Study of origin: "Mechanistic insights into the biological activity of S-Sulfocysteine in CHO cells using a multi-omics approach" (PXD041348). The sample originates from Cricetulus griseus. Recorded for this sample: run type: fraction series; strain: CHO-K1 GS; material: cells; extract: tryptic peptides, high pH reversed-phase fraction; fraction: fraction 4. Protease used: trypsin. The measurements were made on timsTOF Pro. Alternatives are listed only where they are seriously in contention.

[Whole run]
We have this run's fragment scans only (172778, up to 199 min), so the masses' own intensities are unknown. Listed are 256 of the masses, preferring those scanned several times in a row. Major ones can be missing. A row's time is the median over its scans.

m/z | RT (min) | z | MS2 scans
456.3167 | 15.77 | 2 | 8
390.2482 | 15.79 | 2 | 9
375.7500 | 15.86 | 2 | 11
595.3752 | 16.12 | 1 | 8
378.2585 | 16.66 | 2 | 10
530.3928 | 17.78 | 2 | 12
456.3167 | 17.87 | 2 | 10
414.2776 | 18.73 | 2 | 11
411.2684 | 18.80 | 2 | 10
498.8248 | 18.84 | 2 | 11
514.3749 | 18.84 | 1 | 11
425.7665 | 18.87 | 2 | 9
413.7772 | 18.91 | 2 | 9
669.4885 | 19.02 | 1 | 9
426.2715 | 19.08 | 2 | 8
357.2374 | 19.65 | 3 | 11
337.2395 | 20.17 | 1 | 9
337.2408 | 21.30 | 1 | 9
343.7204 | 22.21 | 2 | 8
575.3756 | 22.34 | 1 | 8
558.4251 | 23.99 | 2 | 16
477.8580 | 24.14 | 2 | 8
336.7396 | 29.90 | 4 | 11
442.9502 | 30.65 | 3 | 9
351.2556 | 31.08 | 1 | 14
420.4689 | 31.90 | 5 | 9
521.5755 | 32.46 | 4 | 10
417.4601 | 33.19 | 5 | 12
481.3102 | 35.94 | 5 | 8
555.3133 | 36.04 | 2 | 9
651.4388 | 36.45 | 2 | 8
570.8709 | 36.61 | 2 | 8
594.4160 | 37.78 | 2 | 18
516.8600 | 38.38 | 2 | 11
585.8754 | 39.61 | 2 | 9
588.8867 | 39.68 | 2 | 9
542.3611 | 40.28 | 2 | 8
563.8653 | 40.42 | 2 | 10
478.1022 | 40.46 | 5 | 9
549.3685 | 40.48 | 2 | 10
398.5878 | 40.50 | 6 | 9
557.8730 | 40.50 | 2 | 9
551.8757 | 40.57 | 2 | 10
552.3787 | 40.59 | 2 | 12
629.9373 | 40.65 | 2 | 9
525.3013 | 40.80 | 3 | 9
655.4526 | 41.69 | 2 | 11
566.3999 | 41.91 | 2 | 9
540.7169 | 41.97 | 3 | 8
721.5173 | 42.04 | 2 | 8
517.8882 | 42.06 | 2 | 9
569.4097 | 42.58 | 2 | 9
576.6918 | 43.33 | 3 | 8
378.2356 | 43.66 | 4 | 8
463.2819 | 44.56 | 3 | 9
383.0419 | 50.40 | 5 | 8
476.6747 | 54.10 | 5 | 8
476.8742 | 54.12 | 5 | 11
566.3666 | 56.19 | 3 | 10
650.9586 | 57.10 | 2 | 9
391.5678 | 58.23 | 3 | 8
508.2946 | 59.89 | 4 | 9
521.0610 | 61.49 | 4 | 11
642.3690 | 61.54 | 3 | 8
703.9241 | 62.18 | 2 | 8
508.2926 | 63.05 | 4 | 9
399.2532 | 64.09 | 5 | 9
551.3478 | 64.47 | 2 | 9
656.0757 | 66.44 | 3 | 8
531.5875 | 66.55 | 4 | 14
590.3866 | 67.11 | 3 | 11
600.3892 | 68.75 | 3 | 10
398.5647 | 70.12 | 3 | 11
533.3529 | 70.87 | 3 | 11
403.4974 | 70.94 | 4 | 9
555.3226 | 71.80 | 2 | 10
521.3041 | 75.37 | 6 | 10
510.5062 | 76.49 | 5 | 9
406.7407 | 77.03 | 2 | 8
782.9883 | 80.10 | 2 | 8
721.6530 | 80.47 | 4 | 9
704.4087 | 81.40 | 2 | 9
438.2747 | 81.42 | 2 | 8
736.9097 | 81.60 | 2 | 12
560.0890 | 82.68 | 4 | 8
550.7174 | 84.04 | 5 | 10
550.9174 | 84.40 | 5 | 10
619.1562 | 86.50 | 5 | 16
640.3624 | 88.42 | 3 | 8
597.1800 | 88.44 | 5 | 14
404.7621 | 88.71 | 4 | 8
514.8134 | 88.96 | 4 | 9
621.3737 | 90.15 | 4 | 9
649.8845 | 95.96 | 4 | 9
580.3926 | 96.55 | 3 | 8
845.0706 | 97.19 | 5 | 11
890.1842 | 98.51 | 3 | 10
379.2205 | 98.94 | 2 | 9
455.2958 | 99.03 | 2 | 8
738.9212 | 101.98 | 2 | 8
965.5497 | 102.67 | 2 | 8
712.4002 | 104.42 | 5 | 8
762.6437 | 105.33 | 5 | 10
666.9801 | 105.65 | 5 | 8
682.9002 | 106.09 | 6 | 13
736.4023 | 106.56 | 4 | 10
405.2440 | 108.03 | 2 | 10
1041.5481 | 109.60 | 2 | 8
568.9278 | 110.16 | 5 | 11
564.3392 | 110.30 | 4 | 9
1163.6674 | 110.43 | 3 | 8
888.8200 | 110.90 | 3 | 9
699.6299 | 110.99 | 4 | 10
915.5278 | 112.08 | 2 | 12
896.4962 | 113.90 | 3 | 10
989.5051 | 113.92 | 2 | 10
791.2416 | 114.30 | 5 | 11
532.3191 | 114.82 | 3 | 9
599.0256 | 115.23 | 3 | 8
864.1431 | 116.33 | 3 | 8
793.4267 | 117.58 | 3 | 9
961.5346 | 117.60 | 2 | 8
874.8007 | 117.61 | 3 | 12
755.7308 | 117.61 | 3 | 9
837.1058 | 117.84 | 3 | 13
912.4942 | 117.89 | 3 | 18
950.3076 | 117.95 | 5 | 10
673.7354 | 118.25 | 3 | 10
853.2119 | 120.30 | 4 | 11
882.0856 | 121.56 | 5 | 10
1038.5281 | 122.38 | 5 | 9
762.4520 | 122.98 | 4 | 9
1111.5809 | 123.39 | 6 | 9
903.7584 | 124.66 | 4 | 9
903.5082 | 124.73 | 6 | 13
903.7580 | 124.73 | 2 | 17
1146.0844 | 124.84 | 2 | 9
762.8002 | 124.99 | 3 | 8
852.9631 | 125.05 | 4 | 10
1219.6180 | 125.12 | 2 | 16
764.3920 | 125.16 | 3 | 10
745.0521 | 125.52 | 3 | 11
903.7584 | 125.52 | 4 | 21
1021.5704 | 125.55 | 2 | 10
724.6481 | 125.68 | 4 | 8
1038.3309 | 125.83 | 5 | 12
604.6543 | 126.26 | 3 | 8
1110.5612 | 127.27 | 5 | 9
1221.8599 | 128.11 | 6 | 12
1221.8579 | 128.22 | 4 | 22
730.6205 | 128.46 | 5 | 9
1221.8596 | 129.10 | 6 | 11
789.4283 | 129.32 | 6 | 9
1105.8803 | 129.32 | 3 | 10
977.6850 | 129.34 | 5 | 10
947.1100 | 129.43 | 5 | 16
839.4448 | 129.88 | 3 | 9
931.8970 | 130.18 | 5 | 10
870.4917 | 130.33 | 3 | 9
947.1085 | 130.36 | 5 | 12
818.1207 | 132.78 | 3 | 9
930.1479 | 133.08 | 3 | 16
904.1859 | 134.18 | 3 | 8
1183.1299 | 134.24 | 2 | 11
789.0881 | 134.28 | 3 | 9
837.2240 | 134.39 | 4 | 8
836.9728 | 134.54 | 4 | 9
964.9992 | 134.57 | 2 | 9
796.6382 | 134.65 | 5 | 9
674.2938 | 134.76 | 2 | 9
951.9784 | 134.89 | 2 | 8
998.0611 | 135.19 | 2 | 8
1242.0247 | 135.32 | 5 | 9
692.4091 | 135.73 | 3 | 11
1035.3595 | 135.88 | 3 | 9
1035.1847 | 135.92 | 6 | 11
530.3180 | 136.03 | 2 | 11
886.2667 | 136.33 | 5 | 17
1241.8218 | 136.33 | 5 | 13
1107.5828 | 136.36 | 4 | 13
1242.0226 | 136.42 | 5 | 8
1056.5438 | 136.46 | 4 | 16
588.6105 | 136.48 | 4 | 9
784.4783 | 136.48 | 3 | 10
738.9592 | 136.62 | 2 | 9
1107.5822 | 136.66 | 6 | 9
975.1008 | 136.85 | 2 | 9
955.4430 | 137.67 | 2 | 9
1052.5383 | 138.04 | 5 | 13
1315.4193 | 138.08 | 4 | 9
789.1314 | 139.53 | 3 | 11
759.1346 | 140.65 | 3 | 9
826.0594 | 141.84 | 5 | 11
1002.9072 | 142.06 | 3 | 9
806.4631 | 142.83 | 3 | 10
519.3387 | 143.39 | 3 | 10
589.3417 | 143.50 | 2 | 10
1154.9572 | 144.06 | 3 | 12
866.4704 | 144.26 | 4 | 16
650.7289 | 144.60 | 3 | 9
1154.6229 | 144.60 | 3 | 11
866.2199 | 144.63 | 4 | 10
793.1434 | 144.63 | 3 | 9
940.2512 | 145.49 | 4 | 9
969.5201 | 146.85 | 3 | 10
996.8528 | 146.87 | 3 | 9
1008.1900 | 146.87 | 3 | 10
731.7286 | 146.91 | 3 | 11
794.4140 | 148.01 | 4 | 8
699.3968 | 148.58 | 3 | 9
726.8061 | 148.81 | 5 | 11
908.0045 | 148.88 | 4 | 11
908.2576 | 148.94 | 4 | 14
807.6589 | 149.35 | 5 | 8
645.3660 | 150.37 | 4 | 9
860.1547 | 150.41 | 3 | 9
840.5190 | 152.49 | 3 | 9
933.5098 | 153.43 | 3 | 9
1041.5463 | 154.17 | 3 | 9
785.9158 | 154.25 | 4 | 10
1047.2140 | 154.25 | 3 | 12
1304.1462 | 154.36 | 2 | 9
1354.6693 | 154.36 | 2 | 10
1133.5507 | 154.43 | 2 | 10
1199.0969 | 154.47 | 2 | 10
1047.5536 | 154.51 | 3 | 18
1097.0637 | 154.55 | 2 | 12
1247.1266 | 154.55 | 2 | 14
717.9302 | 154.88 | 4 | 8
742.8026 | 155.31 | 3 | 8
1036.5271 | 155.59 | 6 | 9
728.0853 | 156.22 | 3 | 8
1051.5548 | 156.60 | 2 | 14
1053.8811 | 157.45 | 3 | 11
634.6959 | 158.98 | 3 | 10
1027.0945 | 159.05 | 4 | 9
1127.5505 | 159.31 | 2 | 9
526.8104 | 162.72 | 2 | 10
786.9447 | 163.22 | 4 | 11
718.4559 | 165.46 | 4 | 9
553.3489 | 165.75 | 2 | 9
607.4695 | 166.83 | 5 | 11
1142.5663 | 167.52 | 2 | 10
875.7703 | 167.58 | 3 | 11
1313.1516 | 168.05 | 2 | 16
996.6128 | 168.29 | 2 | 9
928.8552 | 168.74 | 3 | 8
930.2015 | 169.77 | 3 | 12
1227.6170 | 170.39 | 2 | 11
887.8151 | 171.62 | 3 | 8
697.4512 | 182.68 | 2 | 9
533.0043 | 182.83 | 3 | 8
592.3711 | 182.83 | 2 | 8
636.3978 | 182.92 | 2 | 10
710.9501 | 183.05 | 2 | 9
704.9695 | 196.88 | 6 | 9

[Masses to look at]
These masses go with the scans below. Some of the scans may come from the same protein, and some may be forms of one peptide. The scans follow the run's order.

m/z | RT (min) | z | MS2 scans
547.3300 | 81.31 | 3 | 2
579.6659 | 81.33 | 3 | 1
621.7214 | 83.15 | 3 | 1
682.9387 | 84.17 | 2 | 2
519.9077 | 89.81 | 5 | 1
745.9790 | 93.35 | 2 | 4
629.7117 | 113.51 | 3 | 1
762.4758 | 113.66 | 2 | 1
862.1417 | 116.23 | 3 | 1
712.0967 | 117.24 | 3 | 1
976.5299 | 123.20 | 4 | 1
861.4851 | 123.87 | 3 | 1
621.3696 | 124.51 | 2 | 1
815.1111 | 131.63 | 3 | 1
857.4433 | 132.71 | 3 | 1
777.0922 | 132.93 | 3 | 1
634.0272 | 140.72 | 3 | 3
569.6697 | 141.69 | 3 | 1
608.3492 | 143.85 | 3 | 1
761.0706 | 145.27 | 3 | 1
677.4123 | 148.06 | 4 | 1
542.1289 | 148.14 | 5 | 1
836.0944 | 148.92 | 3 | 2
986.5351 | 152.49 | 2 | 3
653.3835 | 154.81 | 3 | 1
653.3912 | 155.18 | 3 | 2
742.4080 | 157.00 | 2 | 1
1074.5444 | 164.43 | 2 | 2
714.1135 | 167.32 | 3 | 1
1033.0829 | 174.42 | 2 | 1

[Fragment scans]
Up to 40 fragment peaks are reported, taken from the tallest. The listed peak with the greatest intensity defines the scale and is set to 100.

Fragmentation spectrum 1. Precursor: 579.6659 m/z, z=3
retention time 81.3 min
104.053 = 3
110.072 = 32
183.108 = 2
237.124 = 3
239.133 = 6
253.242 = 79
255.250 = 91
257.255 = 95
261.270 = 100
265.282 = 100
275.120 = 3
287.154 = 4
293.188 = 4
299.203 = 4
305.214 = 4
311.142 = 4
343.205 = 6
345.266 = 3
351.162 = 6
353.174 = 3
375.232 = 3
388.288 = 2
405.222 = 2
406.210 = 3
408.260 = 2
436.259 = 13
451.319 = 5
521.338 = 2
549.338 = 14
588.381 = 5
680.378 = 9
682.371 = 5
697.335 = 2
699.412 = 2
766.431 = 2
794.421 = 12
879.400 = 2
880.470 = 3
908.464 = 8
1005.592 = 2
ID: [TMTpro]-MIMNNIQHK[TMTpro] [very high, 99%]
Fragment ions: 104.053 immonium M, 110.072 immonium H, 305.214 cleaved tag, 408.260 a1, 436.259 b1, 451.319 y1, 521.338 a2, 549.338 b2, 588.381 y2, 680.378 b3, 699.412 y3-17, 766.431 a4, 794.421 b4, 880.470 a5, 908.464 b5

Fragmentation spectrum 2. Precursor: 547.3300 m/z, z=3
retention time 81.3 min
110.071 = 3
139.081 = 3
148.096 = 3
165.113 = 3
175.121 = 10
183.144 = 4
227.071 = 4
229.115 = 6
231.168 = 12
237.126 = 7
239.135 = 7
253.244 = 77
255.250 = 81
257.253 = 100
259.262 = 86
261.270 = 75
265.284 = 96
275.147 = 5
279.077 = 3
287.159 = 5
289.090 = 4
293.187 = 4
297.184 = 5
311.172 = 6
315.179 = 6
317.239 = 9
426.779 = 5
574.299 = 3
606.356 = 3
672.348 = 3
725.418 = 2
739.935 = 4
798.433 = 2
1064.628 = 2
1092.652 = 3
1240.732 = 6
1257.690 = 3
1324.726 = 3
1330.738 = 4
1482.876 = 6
ID: [TMTpro]-DK[TMTpro]VQC[Carbamidomethyl]ILR [high, 90%]
Fragment ions: 175.121 y1, 426.779 b2^2, 672.348 y5-17

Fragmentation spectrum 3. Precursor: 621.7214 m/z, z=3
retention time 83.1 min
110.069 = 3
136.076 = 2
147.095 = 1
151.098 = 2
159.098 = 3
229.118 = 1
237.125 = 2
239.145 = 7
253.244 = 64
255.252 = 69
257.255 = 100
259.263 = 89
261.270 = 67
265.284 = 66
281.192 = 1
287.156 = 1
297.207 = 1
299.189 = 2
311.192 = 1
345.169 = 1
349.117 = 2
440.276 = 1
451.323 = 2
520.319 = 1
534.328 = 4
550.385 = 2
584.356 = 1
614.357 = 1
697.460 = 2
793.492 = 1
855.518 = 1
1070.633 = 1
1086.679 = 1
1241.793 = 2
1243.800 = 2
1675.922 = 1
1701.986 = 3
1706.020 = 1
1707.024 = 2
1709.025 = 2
ID: [TMTpro]-GK[TMTpro]DSAVFVK[TMTpro] [high, 90%]
Fragment ions: 451.323 y1, 534.328 b5^2, 550.385 y2, 697.460 y3

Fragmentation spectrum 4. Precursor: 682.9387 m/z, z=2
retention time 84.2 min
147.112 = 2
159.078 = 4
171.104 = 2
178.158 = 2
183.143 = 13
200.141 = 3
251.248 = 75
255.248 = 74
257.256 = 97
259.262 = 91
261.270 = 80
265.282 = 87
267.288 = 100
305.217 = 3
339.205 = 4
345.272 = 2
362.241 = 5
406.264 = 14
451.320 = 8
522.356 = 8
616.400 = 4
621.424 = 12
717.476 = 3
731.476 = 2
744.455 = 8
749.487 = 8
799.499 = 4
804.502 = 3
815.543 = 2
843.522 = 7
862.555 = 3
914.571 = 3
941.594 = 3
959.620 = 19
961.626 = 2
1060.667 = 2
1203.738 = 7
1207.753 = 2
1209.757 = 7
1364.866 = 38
ID: [TMTpro]-TPLQVAK[TMTpro] [high, 90%]
Fragment ions: 406.264 b1, 451.320 y1, 522.356 y2, 616.400 b3, 621.424 y3, 731.476 y4-18, 744.455 b4, 749.487 y4, 843.522 b5, 862.555 y5, 914.571 b6, 959.620 y6, 1364.866 p

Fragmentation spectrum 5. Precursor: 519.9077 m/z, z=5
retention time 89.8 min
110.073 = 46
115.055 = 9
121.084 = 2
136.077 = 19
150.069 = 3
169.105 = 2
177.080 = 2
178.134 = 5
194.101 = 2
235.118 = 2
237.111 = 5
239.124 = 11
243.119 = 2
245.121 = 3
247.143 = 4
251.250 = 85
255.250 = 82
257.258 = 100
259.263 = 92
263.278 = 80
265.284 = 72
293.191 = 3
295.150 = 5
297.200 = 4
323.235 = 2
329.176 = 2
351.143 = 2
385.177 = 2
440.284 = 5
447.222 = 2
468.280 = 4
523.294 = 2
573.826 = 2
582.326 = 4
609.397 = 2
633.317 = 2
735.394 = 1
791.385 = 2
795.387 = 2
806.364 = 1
ID: no confident match

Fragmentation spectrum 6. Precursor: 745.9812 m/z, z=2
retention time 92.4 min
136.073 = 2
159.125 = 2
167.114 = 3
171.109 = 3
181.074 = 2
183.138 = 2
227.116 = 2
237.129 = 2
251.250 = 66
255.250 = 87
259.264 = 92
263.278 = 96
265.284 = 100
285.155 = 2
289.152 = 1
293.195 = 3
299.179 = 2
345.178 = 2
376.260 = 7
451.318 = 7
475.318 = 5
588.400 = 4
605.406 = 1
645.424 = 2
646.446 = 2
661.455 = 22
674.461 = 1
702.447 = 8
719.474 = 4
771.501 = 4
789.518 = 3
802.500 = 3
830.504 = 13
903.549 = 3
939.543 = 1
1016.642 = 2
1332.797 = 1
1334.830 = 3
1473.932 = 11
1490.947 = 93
ID: [TMTpro]-AVLNQPLK[TMTpro] [high, 90%]
Fragment ions: 451.318 y1, 475.318 b2, 588.400 b3, 661.455 y3, 702.447 b4, 771.501 y4-18, 789.518 y4, 830.504 b5, 903.549 y5, 1016.642 y6, 1490.947 p

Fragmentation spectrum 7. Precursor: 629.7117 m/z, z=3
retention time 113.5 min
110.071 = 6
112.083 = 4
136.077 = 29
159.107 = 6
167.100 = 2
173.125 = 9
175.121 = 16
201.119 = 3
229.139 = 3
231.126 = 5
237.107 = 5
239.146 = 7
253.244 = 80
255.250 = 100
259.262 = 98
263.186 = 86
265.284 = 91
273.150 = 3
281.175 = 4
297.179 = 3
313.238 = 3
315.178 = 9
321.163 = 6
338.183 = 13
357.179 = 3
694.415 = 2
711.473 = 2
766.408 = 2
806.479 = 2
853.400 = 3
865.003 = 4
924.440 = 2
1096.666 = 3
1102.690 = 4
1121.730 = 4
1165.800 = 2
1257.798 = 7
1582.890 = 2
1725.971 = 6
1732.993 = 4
ID: [TMTpro]-K[TMTpro]LLASIAEDYR [high, 90%]
Fragment ions: 136.077 immonium Y, 175.121 y1, 338.183 y2, 853.400 y7, 924.440 y8

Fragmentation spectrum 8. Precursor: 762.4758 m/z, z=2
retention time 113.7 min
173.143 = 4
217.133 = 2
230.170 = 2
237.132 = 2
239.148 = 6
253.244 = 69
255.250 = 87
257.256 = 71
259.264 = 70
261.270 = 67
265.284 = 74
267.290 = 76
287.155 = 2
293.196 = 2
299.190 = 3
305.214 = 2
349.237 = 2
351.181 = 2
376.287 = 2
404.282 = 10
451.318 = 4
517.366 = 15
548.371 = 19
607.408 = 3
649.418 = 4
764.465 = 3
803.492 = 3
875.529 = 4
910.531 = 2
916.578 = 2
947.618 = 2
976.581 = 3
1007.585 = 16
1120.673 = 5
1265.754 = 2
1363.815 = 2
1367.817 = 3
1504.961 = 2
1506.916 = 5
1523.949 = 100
ID: [TMTpro]-VLPFNTPK[TMTpro] [high, 90%]
Fragment ions: 305.214 cleaved tag, 376.287 a1, 404.282 b1, 451.318 y1, 517.366 b2, 548.371 y2, 649.418 y3, 875.529 b5, 910.531 y5, 976.581 b6, 1007.585 y6, 1120.673 y7, 1523.949 p

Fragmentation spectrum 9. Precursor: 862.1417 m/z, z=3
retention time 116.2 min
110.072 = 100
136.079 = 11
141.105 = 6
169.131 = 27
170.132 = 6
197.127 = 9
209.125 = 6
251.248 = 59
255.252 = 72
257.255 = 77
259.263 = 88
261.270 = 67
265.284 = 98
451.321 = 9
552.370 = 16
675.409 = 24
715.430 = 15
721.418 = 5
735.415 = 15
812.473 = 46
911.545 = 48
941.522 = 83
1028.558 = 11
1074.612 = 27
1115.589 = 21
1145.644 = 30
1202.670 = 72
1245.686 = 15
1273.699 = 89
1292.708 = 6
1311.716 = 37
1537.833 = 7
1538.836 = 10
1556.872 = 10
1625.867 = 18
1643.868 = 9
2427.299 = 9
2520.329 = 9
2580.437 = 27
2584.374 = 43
ID: [TMTpro]-LWAHVYAGAPVSSPEYTK[TMTpro] [very high, 99%]
Fragment ions: 110.072 immonium H, 197.127 PV internal, 451.321 y1, 552.370 y2, 675.409 b3, 715.430 y3, 735.415 b11^2, 812.473 b4, 911.545 b5, 941.522 y5, 1028.558 y6, 1074.612 b6, 1115.589 y7, 1145.644 b7, 1202.670 b8, 1273.699 b9, 1292.708 p^2, 1311.716 y9, 1538.836 b12-18, 1556.872 b12, 1625.867 b13-18, 1643.868 b13

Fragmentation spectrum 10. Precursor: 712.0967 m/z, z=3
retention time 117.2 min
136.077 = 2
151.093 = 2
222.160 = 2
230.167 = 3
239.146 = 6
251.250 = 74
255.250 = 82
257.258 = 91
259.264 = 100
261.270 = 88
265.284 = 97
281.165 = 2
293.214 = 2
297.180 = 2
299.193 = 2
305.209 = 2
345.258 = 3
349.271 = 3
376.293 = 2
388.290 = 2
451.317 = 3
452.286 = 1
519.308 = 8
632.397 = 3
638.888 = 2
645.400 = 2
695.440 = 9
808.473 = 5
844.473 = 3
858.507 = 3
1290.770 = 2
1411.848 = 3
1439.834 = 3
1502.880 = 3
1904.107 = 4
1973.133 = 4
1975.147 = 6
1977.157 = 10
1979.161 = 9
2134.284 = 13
ID: [TMTpro]-VDLPDK[TMTpro]YPFK[TMTpro] [high, 90%]
Fragment ions: 136.077 immonium Y, 376.293 a1, 451.317 y1, 519.308 b2, 632.397 b3, 638.888 b6^2, 695.440 y3, 808.473 y8^2, 844.473 b5, 858.507 y4, 1411.848 a7, 1439.834 b7, 1502.880 y7

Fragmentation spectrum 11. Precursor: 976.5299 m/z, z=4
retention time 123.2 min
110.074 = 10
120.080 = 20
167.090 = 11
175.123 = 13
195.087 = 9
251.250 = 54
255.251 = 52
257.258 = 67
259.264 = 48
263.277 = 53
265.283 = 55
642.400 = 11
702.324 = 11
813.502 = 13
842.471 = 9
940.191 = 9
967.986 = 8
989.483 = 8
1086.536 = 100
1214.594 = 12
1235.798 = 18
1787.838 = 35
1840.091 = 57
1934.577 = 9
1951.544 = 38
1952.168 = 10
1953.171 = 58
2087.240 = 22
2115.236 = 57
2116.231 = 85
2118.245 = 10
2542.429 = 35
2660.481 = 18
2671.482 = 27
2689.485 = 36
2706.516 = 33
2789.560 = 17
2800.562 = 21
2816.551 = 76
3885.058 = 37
ID: [TMTpro]-SIGIQK[TMTpro]PVGHVDIYPNGGTFQPGC[Carbamidomethyl]NIGEAIR [high, 90%]
Fragment ions: 120.080 immonium F, 195.087 GH internal, 813.502 b10^2, 989.483 y9, 1086.536 y10, 1214.594 y11, 1235.798 b6, 1787.838 y17, 1840.091 b12, 1953.171 b13, 2116.231 b14, 2542.429 b19, 2671.482 b20-18, 2689.485 b20

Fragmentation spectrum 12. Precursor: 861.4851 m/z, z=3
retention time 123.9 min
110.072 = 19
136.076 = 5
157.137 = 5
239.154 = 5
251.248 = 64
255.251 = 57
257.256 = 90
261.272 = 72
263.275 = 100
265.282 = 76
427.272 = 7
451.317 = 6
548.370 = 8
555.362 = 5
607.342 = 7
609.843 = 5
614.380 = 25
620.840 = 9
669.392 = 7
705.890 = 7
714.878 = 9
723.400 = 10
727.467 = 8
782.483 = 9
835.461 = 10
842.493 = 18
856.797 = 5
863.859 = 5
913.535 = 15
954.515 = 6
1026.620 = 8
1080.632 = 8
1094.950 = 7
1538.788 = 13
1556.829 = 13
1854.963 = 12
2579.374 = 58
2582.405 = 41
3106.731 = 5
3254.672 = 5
ID: [TMTpro]-IHNLALNC[Carbamidomethyl]STQLADLYK[TMTpro] [very high, 99%]
Fragment ions: 110.072 immonium H, 136.076 immonium Y, 427.272 b5^2, 451.317 y1, 555.362 b2, 614.380 y2, 620.840 b8^2, 669.392 b3, 705.890 b10-18^2, 714.878 b10^2, 727.467 y3, 782.483 b4, 835.461 b12^2, 842.493 y4, 913.535 y5, 1026.620 y6, 1080.632 b7, 1538.788 b11-18, 1556.829 b11

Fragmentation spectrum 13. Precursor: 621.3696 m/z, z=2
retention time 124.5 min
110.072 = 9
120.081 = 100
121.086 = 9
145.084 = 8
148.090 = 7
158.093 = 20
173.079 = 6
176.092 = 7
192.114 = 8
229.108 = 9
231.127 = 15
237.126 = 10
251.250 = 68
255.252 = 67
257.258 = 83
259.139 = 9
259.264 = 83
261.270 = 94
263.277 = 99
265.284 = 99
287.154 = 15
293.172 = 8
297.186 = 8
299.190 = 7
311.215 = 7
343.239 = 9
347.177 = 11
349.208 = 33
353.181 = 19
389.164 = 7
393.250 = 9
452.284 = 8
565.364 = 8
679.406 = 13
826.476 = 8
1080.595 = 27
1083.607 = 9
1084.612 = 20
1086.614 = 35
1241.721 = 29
ID: [TMTpro]-FINFQLR [high, 90%]
Fragment ions: 120.081 immonium F, 121.086 immonium F isotope, 158.093 y1-17, 452.284 b1, 565.364 b2, 679.406 b3, 826.476 b4

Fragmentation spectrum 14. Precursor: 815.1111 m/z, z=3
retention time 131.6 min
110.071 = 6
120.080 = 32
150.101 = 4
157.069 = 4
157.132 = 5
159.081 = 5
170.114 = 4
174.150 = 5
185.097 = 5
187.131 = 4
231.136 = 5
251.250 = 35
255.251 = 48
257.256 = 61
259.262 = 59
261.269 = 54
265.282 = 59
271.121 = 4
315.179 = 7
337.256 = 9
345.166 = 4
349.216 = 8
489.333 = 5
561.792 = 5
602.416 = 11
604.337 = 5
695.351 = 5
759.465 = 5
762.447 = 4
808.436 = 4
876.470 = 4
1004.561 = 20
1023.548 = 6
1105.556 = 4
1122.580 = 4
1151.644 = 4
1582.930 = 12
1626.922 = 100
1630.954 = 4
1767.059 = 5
ID: [TMTpro]-LALC[Carbamidomethyl]SADSVAFPVLTHPARN [high, 90%]
Fragment ions: 110.071 immonium H, 120.080 immonium F, 489.333 b2, 602.416 b3, 695.351 y6, 762.447 b4, 808.436 y7, 1004.561 y9, 1122.580 b8, 1151.644 y10

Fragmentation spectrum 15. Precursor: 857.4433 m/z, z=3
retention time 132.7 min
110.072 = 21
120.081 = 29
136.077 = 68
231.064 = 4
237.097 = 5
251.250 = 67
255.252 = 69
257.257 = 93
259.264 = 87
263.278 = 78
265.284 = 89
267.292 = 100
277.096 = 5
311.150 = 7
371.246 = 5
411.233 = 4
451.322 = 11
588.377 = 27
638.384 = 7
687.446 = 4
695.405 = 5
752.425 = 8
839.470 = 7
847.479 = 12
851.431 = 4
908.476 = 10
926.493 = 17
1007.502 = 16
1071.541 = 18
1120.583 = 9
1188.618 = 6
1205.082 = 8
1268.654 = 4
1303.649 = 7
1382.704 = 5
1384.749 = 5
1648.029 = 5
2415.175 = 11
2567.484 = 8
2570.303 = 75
ID: [TMTpro]-GLYGGSSYVDFLC[Carbamidomethyl]C[Carbamidomethyl]VHK[TMTpro] [very high, 99%]
Fragment ions: 110.072 immonium H, 120.081 immonium F, 136.077 immonium Y, 451.322 y1, 588.377 y2, 638.384 b3, 687.446 y3, 695.405 b4, 752.425 b5, 839.470 b6, 847.479 y4, 851.431 p-18^3, 908.476 b7-18, 926.493 b7, 1007.502 y5, 1071.541 b8-18, 1120.583 y6, 1188.618 b9, 1303.649 b10, 1382.704 y8, 2570.303 p

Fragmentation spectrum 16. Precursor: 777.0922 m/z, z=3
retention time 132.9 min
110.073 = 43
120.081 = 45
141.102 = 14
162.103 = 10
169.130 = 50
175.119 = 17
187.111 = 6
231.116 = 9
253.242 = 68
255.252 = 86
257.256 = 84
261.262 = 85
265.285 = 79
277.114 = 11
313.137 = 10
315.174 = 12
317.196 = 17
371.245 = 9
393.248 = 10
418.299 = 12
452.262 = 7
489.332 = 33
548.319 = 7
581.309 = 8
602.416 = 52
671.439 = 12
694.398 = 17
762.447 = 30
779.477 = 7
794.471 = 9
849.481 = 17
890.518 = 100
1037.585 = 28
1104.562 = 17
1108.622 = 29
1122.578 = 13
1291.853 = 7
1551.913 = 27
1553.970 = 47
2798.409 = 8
Against scan 14, the neutral mass is about 114.06 Da lighter. The peaks in common include that scan's b2, b3, b4 and b8. Shifted by that mass: that scan's y9 to 890.518 (y8 here), y10 to 1037.585 (y9 here).
ID: [TMTpro]-LALC[Carbamidomethyl]SADSVAFPVLTHPAR [very high, 99%]
Fragment ions: 110.073 immonium H, 120.081 immonium F, 175.119 y1, 418.299 b1, 489.332 b2, 548.319 PVLTH internal, 581.309 y5, 602.416 b3, 694.398 y6, 762.447 b4, 849.481 b5, 890.518 y8, 1037.585 y9, 1104.562 b8-18, 1108.622 y10, 1122.578 b8

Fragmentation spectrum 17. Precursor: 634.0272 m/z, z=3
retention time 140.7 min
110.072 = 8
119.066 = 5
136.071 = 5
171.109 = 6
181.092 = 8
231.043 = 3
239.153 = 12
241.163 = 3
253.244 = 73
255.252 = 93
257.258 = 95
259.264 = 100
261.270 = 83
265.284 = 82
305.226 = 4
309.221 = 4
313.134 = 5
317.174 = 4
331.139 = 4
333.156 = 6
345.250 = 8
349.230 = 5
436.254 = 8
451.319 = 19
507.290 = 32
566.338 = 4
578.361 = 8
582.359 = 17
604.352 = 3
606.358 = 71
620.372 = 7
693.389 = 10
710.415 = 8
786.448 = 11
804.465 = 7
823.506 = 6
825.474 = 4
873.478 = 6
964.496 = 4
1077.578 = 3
ID: [TMTpro]-MAVPTC[Carbamidomethyl]LLQMK[TMTpro] [very high, 99%]
Fragment ions: 436.254 b1, 451.319 y1, 507.290 b2, 578.361 a3, 582.359 y2, 606.358 b3, 693.389 y3-17, 710.415 y3, 786.448 b5-18, 804.465 b5, 823.506 y4, 964.496 b6, 1077.578 b7

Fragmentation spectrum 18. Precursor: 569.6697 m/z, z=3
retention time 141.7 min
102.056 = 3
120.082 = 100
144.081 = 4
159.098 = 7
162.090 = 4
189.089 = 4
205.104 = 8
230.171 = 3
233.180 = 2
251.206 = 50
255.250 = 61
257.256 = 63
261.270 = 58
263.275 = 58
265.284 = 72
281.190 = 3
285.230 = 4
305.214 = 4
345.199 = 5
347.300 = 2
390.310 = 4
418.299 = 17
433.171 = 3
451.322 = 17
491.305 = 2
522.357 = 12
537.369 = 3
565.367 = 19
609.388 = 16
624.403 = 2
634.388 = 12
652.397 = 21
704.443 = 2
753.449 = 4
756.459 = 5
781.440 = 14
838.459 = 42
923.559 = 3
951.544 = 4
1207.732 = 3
ID: [TMTpro]-LFSEGLFSAK[TMTpro] [very high, 99%]
Fragment ions: 102.056 immonium E, 120.082 immonium F, 305.214 cleaved tag, 418.299 b1, 451.322 y1, 522.357 y2, 537.369 a2, 565.367 b2, 609.388 y3, 624.403 a3, 634.388 b3-18, 652.397 b3, 753.449 a4, 756.459 y4, 781.440 b4, 838.459 b5, 951.544 b6

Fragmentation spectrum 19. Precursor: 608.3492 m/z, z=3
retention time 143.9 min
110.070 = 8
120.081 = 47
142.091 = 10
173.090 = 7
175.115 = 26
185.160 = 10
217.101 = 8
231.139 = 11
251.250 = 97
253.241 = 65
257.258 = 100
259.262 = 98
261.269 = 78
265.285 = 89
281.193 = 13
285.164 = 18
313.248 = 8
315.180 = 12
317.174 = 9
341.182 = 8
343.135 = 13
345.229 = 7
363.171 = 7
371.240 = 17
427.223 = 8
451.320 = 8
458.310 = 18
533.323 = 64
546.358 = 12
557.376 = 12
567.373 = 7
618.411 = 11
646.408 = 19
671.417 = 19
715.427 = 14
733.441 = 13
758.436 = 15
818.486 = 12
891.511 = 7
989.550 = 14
ID: [TMTpro]-LDLSTGNFNVLAVR [very high, 99%]
Fragment ions: 120.081 immonium F, 458.310 y4, 533.323 b2, 557.376 y5, 618.411 a3, 646.408 b3, 671.417 y6, 715.427 b4-18, 733.441 b4, 818.486 y7, 891.511 b6, 989.550 y9

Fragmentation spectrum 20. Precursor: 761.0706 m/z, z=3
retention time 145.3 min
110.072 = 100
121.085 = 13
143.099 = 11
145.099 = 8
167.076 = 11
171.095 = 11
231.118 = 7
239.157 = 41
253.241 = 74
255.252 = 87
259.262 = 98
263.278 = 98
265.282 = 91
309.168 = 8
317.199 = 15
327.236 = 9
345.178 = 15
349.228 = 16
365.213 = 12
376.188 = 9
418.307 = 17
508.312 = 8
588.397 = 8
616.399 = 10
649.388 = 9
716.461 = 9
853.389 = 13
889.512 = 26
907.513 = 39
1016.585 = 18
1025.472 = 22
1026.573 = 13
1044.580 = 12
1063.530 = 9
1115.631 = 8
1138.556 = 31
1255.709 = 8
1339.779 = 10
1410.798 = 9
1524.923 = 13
ID: [TMTpro]-LPTFGSHVLTAAEMEAFR [high, 90%]
Fragment ions: 110.072 immonium H, 616.399 b3, 853.389 y7, 889.512 b6-18, 907.513 b6, 1016.585 a7, 1025.472 y9, 1026.573 b7-18, 1044.580 b7, 1138.556 y10, 1339.779 b10-18, 1410.798 b11-18

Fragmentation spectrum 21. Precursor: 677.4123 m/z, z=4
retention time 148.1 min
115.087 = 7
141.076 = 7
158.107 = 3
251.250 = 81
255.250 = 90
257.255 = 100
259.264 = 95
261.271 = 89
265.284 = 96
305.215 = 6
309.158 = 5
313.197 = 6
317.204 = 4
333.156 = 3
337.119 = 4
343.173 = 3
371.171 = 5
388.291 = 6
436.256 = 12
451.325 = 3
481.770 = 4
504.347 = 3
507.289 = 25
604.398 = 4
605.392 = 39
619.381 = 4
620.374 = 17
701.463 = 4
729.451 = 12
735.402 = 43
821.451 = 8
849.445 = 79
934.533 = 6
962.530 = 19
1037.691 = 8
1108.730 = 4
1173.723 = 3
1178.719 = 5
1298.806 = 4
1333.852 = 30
ID: [TMTpro]-MALDNLLANLPQAK[TMTpro]PGK[TMTpro] [very high, 99%]
Fragment ions: 305.215 cleaved tag, 436.256 b1, 451.325 y1, 507.289 b2, 605.392 y3, 620.374 b3, 735.402 b4, 821.451 a5, 849.445 b5, 934.533 a6, 962.530 b6, 1037.691 y4, 1108.730 y5, 1333.852 y7

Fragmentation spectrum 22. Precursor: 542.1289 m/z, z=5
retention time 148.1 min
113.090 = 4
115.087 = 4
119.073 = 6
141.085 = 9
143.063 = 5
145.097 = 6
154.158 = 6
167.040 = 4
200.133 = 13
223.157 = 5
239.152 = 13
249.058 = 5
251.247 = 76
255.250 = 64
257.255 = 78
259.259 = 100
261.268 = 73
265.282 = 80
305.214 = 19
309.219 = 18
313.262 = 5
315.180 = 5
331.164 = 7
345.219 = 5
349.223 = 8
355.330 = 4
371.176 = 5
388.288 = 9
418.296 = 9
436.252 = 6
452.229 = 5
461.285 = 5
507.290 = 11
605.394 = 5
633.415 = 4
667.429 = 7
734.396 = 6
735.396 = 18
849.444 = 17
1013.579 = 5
Same neutral mass as scan 21, in a different charge state and at about the same time. The peaks in common include that scan's b1, b2, b4, b5 and y3.
ID: [TMTpro]-MALDNLLANLPQAK[TMTpro]PGK[TMTpro] [high, 90%]
Fragment ions: 305.214 cleaved tag, 436.252 b1, 507.290 b2, 605.394 y3, 667.429 y7^2, 735.396 b4, 849.444 b5

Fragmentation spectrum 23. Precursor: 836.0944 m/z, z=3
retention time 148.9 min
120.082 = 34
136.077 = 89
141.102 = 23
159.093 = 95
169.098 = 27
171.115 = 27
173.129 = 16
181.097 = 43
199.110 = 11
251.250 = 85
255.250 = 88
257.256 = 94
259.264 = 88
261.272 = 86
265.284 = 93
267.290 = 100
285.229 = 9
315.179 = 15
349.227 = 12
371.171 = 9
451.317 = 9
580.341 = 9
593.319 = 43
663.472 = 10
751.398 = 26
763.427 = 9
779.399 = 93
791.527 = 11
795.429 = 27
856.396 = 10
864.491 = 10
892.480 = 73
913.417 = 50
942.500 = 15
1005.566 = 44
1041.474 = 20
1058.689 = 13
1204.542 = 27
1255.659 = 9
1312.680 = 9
ID: [TMTpro]-SNSWILPTVYQGMYNATTR [high, 90%]
Fragment ions: 136.077 immonium Y, 159.093 immonium W, 593.319 b3, 779.399 b4, 856.396 y7, 864.491 a5, 892.480 b5, 913.417 y8, 1005.566 b6, 1041.474 y9, 1204.542 y10

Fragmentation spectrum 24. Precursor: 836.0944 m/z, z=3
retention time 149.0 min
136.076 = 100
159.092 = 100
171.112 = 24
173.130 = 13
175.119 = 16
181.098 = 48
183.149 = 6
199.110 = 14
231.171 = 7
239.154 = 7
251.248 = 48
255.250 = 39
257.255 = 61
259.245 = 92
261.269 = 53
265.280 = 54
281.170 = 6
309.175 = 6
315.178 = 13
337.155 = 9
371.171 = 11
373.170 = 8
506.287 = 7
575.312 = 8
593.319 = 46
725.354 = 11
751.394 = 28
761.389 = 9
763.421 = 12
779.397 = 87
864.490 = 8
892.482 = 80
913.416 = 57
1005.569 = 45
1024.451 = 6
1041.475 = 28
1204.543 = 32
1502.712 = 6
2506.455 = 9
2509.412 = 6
Same precursor as scan 23 and at about the same time. The peaks in common include scan 23's b3, b4, b5, b6, y8, y9 and y10.
ID: [TMTpro]-SNSWILPTVYQGMYNATTR [very high, 99%]
Fragment ions: 136.076 immonium Y, 159.092 immonium W, 175.119 y1, 506.287 b2, 575.312 b3-18, 593.319 b3, 725.354 y6, 761.389 b4-18, 779.397 b4, 864.490 a5, 892.482 b5, 913.416 y8, 1005.569 b6, 1024.451 y9-17, 1041.475 y9, 1204.543 y10

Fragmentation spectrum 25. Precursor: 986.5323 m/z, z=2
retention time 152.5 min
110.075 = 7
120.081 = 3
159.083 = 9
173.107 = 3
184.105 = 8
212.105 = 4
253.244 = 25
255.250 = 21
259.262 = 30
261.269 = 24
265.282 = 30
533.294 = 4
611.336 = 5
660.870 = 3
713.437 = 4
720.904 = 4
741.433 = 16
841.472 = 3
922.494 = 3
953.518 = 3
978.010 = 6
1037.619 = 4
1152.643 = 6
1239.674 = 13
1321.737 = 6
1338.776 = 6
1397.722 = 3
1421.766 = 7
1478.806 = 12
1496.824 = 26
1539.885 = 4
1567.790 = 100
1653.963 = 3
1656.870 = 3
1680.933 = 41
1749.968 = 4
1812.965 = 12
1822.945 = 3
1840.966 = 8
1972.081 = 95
ID: [TMTpro]-IWHPNISSVTGAIC[Carbamidomethyl]L [moderate, 65%]
Fragment ions: 611.336 b8-18^2, 660.870 b9-18^2, 713.437 a3, 741.433 b3, 978.010 p-17^2, 1152.643 b7, 1239.674 b8, 1478.806 b11-18, 1496.824 b11, 1680.933 b13, 1812.965 a14, 1822.945 b14-18, 1840.966 b14

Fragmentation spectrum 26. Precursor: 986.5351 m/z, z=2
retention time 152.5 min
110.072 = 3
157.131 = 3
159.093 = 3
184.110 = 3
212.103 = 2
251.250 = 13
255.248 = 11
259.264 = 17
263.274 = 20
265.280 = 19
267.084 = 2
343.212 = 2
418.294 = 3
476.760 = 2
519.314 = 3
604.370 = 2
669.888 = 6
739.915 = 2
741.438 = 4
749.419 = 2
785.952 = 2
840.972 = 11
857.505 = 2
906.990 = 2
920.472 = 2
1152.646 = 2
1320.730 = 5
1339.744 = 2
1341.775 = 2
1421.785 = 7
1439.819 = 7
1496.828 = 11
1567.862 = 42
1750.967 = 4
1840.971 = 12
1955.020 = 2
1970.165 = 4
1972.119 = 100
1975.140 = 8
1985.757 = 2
ID: [TMTpro]-IWHPNISSVTGAIC[Carbamidomethyl]L [very high, 99%]
Fragment ions: 110.072 immonium H, 159.093 immonium W, 418.294 b1, 604.370 b2, 669.888 b9^2, 739.915 b11-18^2, 741.438 b3, 840.972 b13^2, 1152.646 b7, 1320.730 b9-18, 1421.785 b10-18, 1439.819 b10, 1496.828 b11, 1567.862 b12, 1840.971 b14

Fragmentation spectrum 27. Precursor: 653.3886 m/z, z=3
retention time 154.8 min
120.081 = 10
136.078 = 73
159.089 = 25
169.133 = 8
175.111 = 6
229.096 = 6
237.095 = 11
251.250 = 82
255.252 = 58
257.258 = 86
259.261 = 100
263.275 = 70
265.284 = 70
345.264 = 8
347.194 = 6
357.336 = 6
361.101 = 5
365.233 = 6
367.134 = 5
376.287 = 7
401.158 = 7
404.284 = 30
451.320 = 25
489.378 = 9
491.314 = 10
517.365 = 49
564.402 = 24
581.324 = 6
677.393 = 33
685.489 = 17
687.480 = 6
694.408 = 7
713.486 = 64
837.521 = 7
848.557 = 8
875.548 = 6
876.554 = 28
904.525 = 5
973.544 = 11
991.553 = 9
ID: [TMTpro]-VLPVYMNC[Carbamidomethyl]LLK[TMTpro] [very high, 99%]
Fragment ions: 136.078 immonium Y, 376.287 a1, 404.284 b1, 451.320 y1, 489.378 a2, 517.365 b2, 564.402 y2, 685.489 a4, 713.486 b4, 837.521 y4, 848.557 a5, 876.554 b5

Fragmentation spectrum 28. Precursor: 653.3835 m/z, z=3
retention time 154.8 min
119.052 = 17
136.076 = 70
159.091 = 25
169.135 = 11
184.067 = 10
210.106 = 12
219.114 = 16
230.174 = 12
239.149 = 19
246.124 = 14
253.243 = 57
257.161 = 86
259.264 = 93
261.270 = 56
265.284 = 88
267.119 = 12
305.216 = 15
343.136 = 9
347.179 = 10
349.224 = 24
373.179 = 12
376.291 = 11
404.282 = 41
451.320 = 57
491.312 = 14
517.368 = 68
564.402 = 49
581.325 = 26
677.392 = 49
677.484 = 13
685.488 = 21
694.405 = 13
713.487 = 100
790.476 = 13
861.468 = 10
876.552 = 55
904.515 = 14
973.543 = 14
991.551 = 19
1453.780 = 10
The same precursor as scan 27 and at about the same time. Recurring here: that scan's b1, b2, b4, b5, y1 and y2.
ID: [TMTpro]-VLPVYMNC[Carbamidomethyl]LLK[TMTpro] [very high, 99%]
Fragment ions: 136.076 immonium Y, 305.216 cleaved tag, 376.291 a1, 404.282 b1, 451.320 y1, 517.368 b2, 564.402 y2, 677.484 y3, 685.488 a4, 713.487 b4, 876.552 b5

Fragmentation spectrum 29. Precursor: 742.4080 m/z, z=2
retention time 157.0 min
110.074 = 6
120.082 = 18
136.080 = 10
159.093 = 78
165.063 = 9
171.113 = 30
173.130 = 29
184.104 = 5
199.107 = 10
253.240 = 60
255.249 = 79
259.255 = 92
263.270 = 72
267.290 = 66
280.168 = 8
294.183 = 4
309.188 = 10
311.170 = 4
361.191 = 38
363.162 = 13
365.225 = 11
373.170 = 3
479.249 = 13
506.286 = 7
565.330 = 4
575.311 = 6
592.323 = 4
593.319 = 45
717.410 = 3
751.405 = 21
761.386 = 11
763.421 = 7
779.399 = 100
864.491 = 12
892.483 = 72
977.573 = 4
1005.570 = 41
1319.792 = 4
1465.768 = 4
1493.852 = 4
Relative to scan 23, the neutral mass is about 1022.46 Da lighter. The peaks in common include that scan's b3, b4, b5 and b6.
ID: [TMTpro]-SNSWILPTVY [very high, 99%]
Fragment ions: 159.093 immonium W, 479.249 y4, 506.286 b2, 565.330 a3, 575.311 b3-18, 593.319 b3, 751.405 a4, 761.386 b4-18, 779.399 b4, 864.491 a5, 892.483 b5, 977.573 a6, 1005.570 b6

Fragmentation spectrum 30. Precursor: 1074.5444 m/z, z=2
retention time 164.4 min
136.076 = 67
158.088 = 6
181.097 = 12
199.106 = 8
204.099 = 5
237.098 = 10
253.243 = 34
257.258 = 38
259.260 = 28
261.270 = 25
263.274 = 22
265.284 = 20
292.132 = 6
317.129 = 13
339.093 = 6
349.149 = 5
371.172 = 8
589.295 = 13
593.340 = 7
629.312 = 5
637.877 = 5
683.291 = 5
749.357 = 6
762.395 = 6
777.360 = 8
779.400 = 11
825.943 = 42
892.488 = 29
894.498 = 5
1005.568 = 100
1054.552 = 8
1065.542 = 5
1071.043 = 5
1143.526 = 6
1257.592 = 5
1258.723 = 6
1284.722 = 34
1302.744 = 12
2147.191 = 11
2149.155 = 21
Against scan 23, the neutral mass is about 358.19 Da lighter. The peaks in common include that scan's b4, b5 and b6. Moved by the same mass: scan 23's y9 to 683.291 (y6 here).
ID: [TMTpro]-SNSWILPTVYQGMYNA [high, 85%]
Fragment ions: 136.076 immonium Y, 204.099 y2, 292.132 YQ internal, 317.129 QGM internal, 683.291 y6, 779.400 b4, 892.488 b5, 1005.568 b6, 1065.542 p-18^2, 1143.526 y10, 1284.722 b9-18, 1302.744 b9

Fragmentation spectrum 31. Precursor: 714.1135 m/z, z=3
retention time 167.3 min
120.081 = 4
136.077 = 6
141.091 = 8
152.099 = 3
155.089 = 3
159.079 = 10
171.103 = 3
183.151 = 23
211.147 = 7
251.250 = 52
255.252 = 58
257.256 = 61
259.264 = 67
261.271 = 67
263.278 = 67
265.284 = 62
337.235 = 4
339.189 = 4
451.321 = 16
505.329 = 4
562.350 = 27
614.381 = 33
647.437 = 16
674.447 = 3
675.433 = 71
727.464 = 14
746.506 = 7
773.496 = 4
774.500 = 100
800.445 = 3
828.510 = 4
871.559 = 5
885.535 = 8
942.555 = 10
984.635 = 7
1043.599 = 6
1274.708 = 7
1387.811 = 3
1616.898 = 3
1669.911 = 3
ID: [TMTpro]-SLGLVPLLTGGTLYK[TMTpro] [very high, 99%]
Fragment ions: 136.077 immonium Y, 451.321 y1, 505.329 b2, 562.350 b3, 614.381 y2, 647.437 a4, 675.433 b4, 727.464 y3, 746.506 a5, 774.500 b5, 828.510 y4, 871.559 b6, 885.535 y5, 942.555 y6, 984.635 b7, 1043.599 y7

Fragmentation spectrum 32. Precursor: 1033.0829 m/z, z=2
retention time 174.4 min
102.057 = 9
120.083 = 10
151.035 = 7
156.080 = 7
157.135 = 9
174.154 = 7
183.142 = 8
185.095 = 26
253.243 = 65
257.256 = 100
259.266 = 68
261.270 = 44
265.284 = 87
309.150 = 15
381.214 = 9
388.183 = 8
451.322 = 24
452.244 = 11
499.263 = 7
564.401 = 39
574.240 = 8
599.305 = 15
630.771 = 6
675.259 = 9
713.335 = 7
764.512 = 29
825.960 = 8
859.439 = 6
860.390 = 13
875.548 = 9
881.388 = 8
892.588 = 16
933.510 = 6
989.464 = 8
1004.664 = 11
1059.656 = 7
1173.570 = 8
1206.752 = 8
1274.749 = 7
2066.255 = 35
ID: [Acetyl]-AALTAENFEALQSLLK[TMTpro] [very high, 99%]
Fragment ions: 120.083 immonium F, 185.095 b2, 381.214 b4-18, 451.322 y1, 452.244 b5-18, 564.401 y2, 599.305 b6, 713.335 b7, 764.512 y4, 875.548 y5-17, 892.588 y5, 989.464 b9, 1059.656 y7-17, 1173.570 b11

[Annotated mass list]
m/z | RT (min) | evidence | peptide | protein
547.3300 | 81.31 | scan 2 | [TMTpro]-DK[TMTpro]VQC[Carbamidomethyl]ILR | Gapvd1
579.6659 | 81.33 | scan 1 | [TMTpro]-MIMNNIQHK[TMTpro] | Sec24d
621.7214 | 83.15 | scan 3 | [TMTpro]-GK[TMTpro]DSAVFVK[TMTpro] | Lipoprotein lipase (A0A061IKA1)
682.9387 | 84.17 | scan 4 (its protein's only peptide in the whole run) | [TMTpro]-TPLQVAK[TMTpro] | Psmd10 (rests on one peptide)
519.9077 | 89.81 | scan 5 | unassigned | -
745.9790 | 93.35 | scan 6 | [TMTpro]-AVLNQPLK[TMTpro] | Sec24d
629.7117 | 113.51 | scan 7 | [TMTpro]-K[TMTpro]LLASIAEDYR | Gapvd1
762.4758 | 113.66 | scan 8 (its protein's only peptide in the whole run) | [TMTpro]-VLPFNTPK[TMTpro] | Ccdc124 (rests on one peptide)
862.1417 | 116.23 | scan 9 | [TMTpro]-LWAHVYAGAPVSSPEYTK[TMTpro] | Ube2k
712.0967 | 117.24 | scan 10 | [TMTpro]-VDLPDK[TMTpro]YPFK[TMTpro] | Ube2h
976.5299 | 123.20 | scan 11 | [TMTpro]-SIGIQK[TMTpro]PVGHVDIYPNGGTFQPGC[Carbamidomethyl]NIGEAIR | Lipoprotein lipase (A0A061IKA1)
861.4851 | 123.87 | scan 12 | [TMTpro]-IHNLALNC[Carbamidomethyl]STQLADLYK[TMTpro] | Sec24d
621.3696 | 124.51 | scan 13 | [TMTpro]-FINFQLR | Tram1
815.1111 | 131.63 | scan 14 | [TMTpro]-LALC[Carbamidomethyl]SADSVAFPVLTHPARN | Gapvd1
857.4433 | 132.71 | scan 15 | [TMTpro]-GLYGGSSYVDFLC[Carbamidomethyl]C[Carbamidomethyl]VHK[TMTpro] | Sec24d
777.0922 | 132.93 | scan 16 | [TMTpro]-LALC[Carbamidomethyl]SADSVAFPVLTHPAR | Gapvd1
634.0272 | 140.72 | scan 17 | [TMTpro]-MAVPTC[Carbamidomethyl]LLQMK[TMTpro] | Commd9
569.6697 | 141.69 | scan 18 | [TMTpro]-LFSEGLFSAK[TMTpro] | Gapvd1
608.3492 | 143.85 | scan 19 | [TMTpro]-LDLSTGNFNVLAVR | Tram1
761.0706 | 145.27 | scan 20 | [TMTpro]-LPTFGSHVLTAAEMEAFR | Gapvd1
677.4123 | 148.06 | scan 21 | [TMTpro]-MALDNLLANLPQAK[TMTpro]PGK[TMTpro] | Gapvd1
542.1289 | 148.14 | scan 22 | [TMTpro]-MALDNLLANLPQAK[TMTpro]PGK[TMTpro] | Gapvd1
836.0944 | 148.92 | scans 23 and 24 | [TMTpro]-SNSWILPTVYQGMYNATTR | Aflatoxin B1 aldehyde reductase member 2 isoform X2 (A0A8C2M8R7)
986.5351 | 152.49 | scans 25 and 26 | [TMTpro]-IWHPNISSVTGAIC[Carbamidomethyl]L | Ube2k
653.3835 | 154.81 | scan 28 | [TMTpro]-VLPVYMNC[Carbamidomethyl]LLK[TMTpro] | Sec24d
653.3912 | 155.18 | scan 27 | [TMTpro]-VLPVYMNC[Carbamidomethyl]LLK[TMTpro] | Sec24d
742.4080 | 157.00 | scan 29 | [TMTpro]-SNSWILPTVY | Aflatoxin B1 aldehyde reductase member 2 isoform X2 (A0A8C2M8R7)
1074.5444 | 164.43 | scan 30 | [TMTpro]-SNSWILPTVYQGMYNA | Aflatoxin B1 aldehyde reductase member 2 isoform X2 (A0A8C2M8R7)
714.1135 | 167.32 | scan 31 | [TMTpro]-SLGLVPLLTGGTLYK[TMTpro] | Sec24d
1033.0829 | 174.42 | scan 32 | [Acetyl]-AALTAENFEALQSLLK[TMTpro] | Commd9

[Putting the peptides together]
- Scans 1, 6, 12, 15, 27, 28 and 31: 6 peptides of Protein transport protein Sec24D isoform X2 (Sec24d, A0A9J7FAJ7). These scans cover residues 632-646, 748-764, 782-789, 827-837, 958-966 and 995-1011 of its 1018 residues.
- Scans 2, 7, 14, 16, 18, 20, 21 and 22: 7 peptides of GTPase-activating protein and VPS9 domain-containing protein 1 (Gapvd1, A0A8C2QG51). These scans cover residues 184-193, 435-451, 898-915, 1133-1152, 1205-1215 and 1399-1406 of its 1485 residues.
- Scans 3 and 11: 2 peptides of Lipoprotein lipase (H671_1g2493, A0A061IKA1). These scans cover residues 220-250 and 456-464 of its 487 residues.
- Scans 9 and 26: 2 peptides of Ubiquitin-conjugating enzyme E2 K (Ube2k, G3IBF7). These scans cover residues 79-93 and 147-164 of its 200 residues. Scan 25 may belong here too.
- Scans 13 and 19: 2 peptides of Translocating chain-associated membrane protein (Tram1, A0A8C2LZF8). These scans cover residues 284-297 and 315-321 of its 374 residues.
- Scans 17 and 32: 2 peptides of COMM domain-containing protein 9 (Commd9, A0A9J7G7B9). These scans cover residues 23-38 and 163-173 of its 219 residues.
- Scans 23, 24, 29 and 30: 3 peptides of Aflatoxin B1 aldehyde reductase member 2 isoform X2 (LOC100751755, A0A8C2M8R7). These scans cover residues 195-213 of its 367 residues.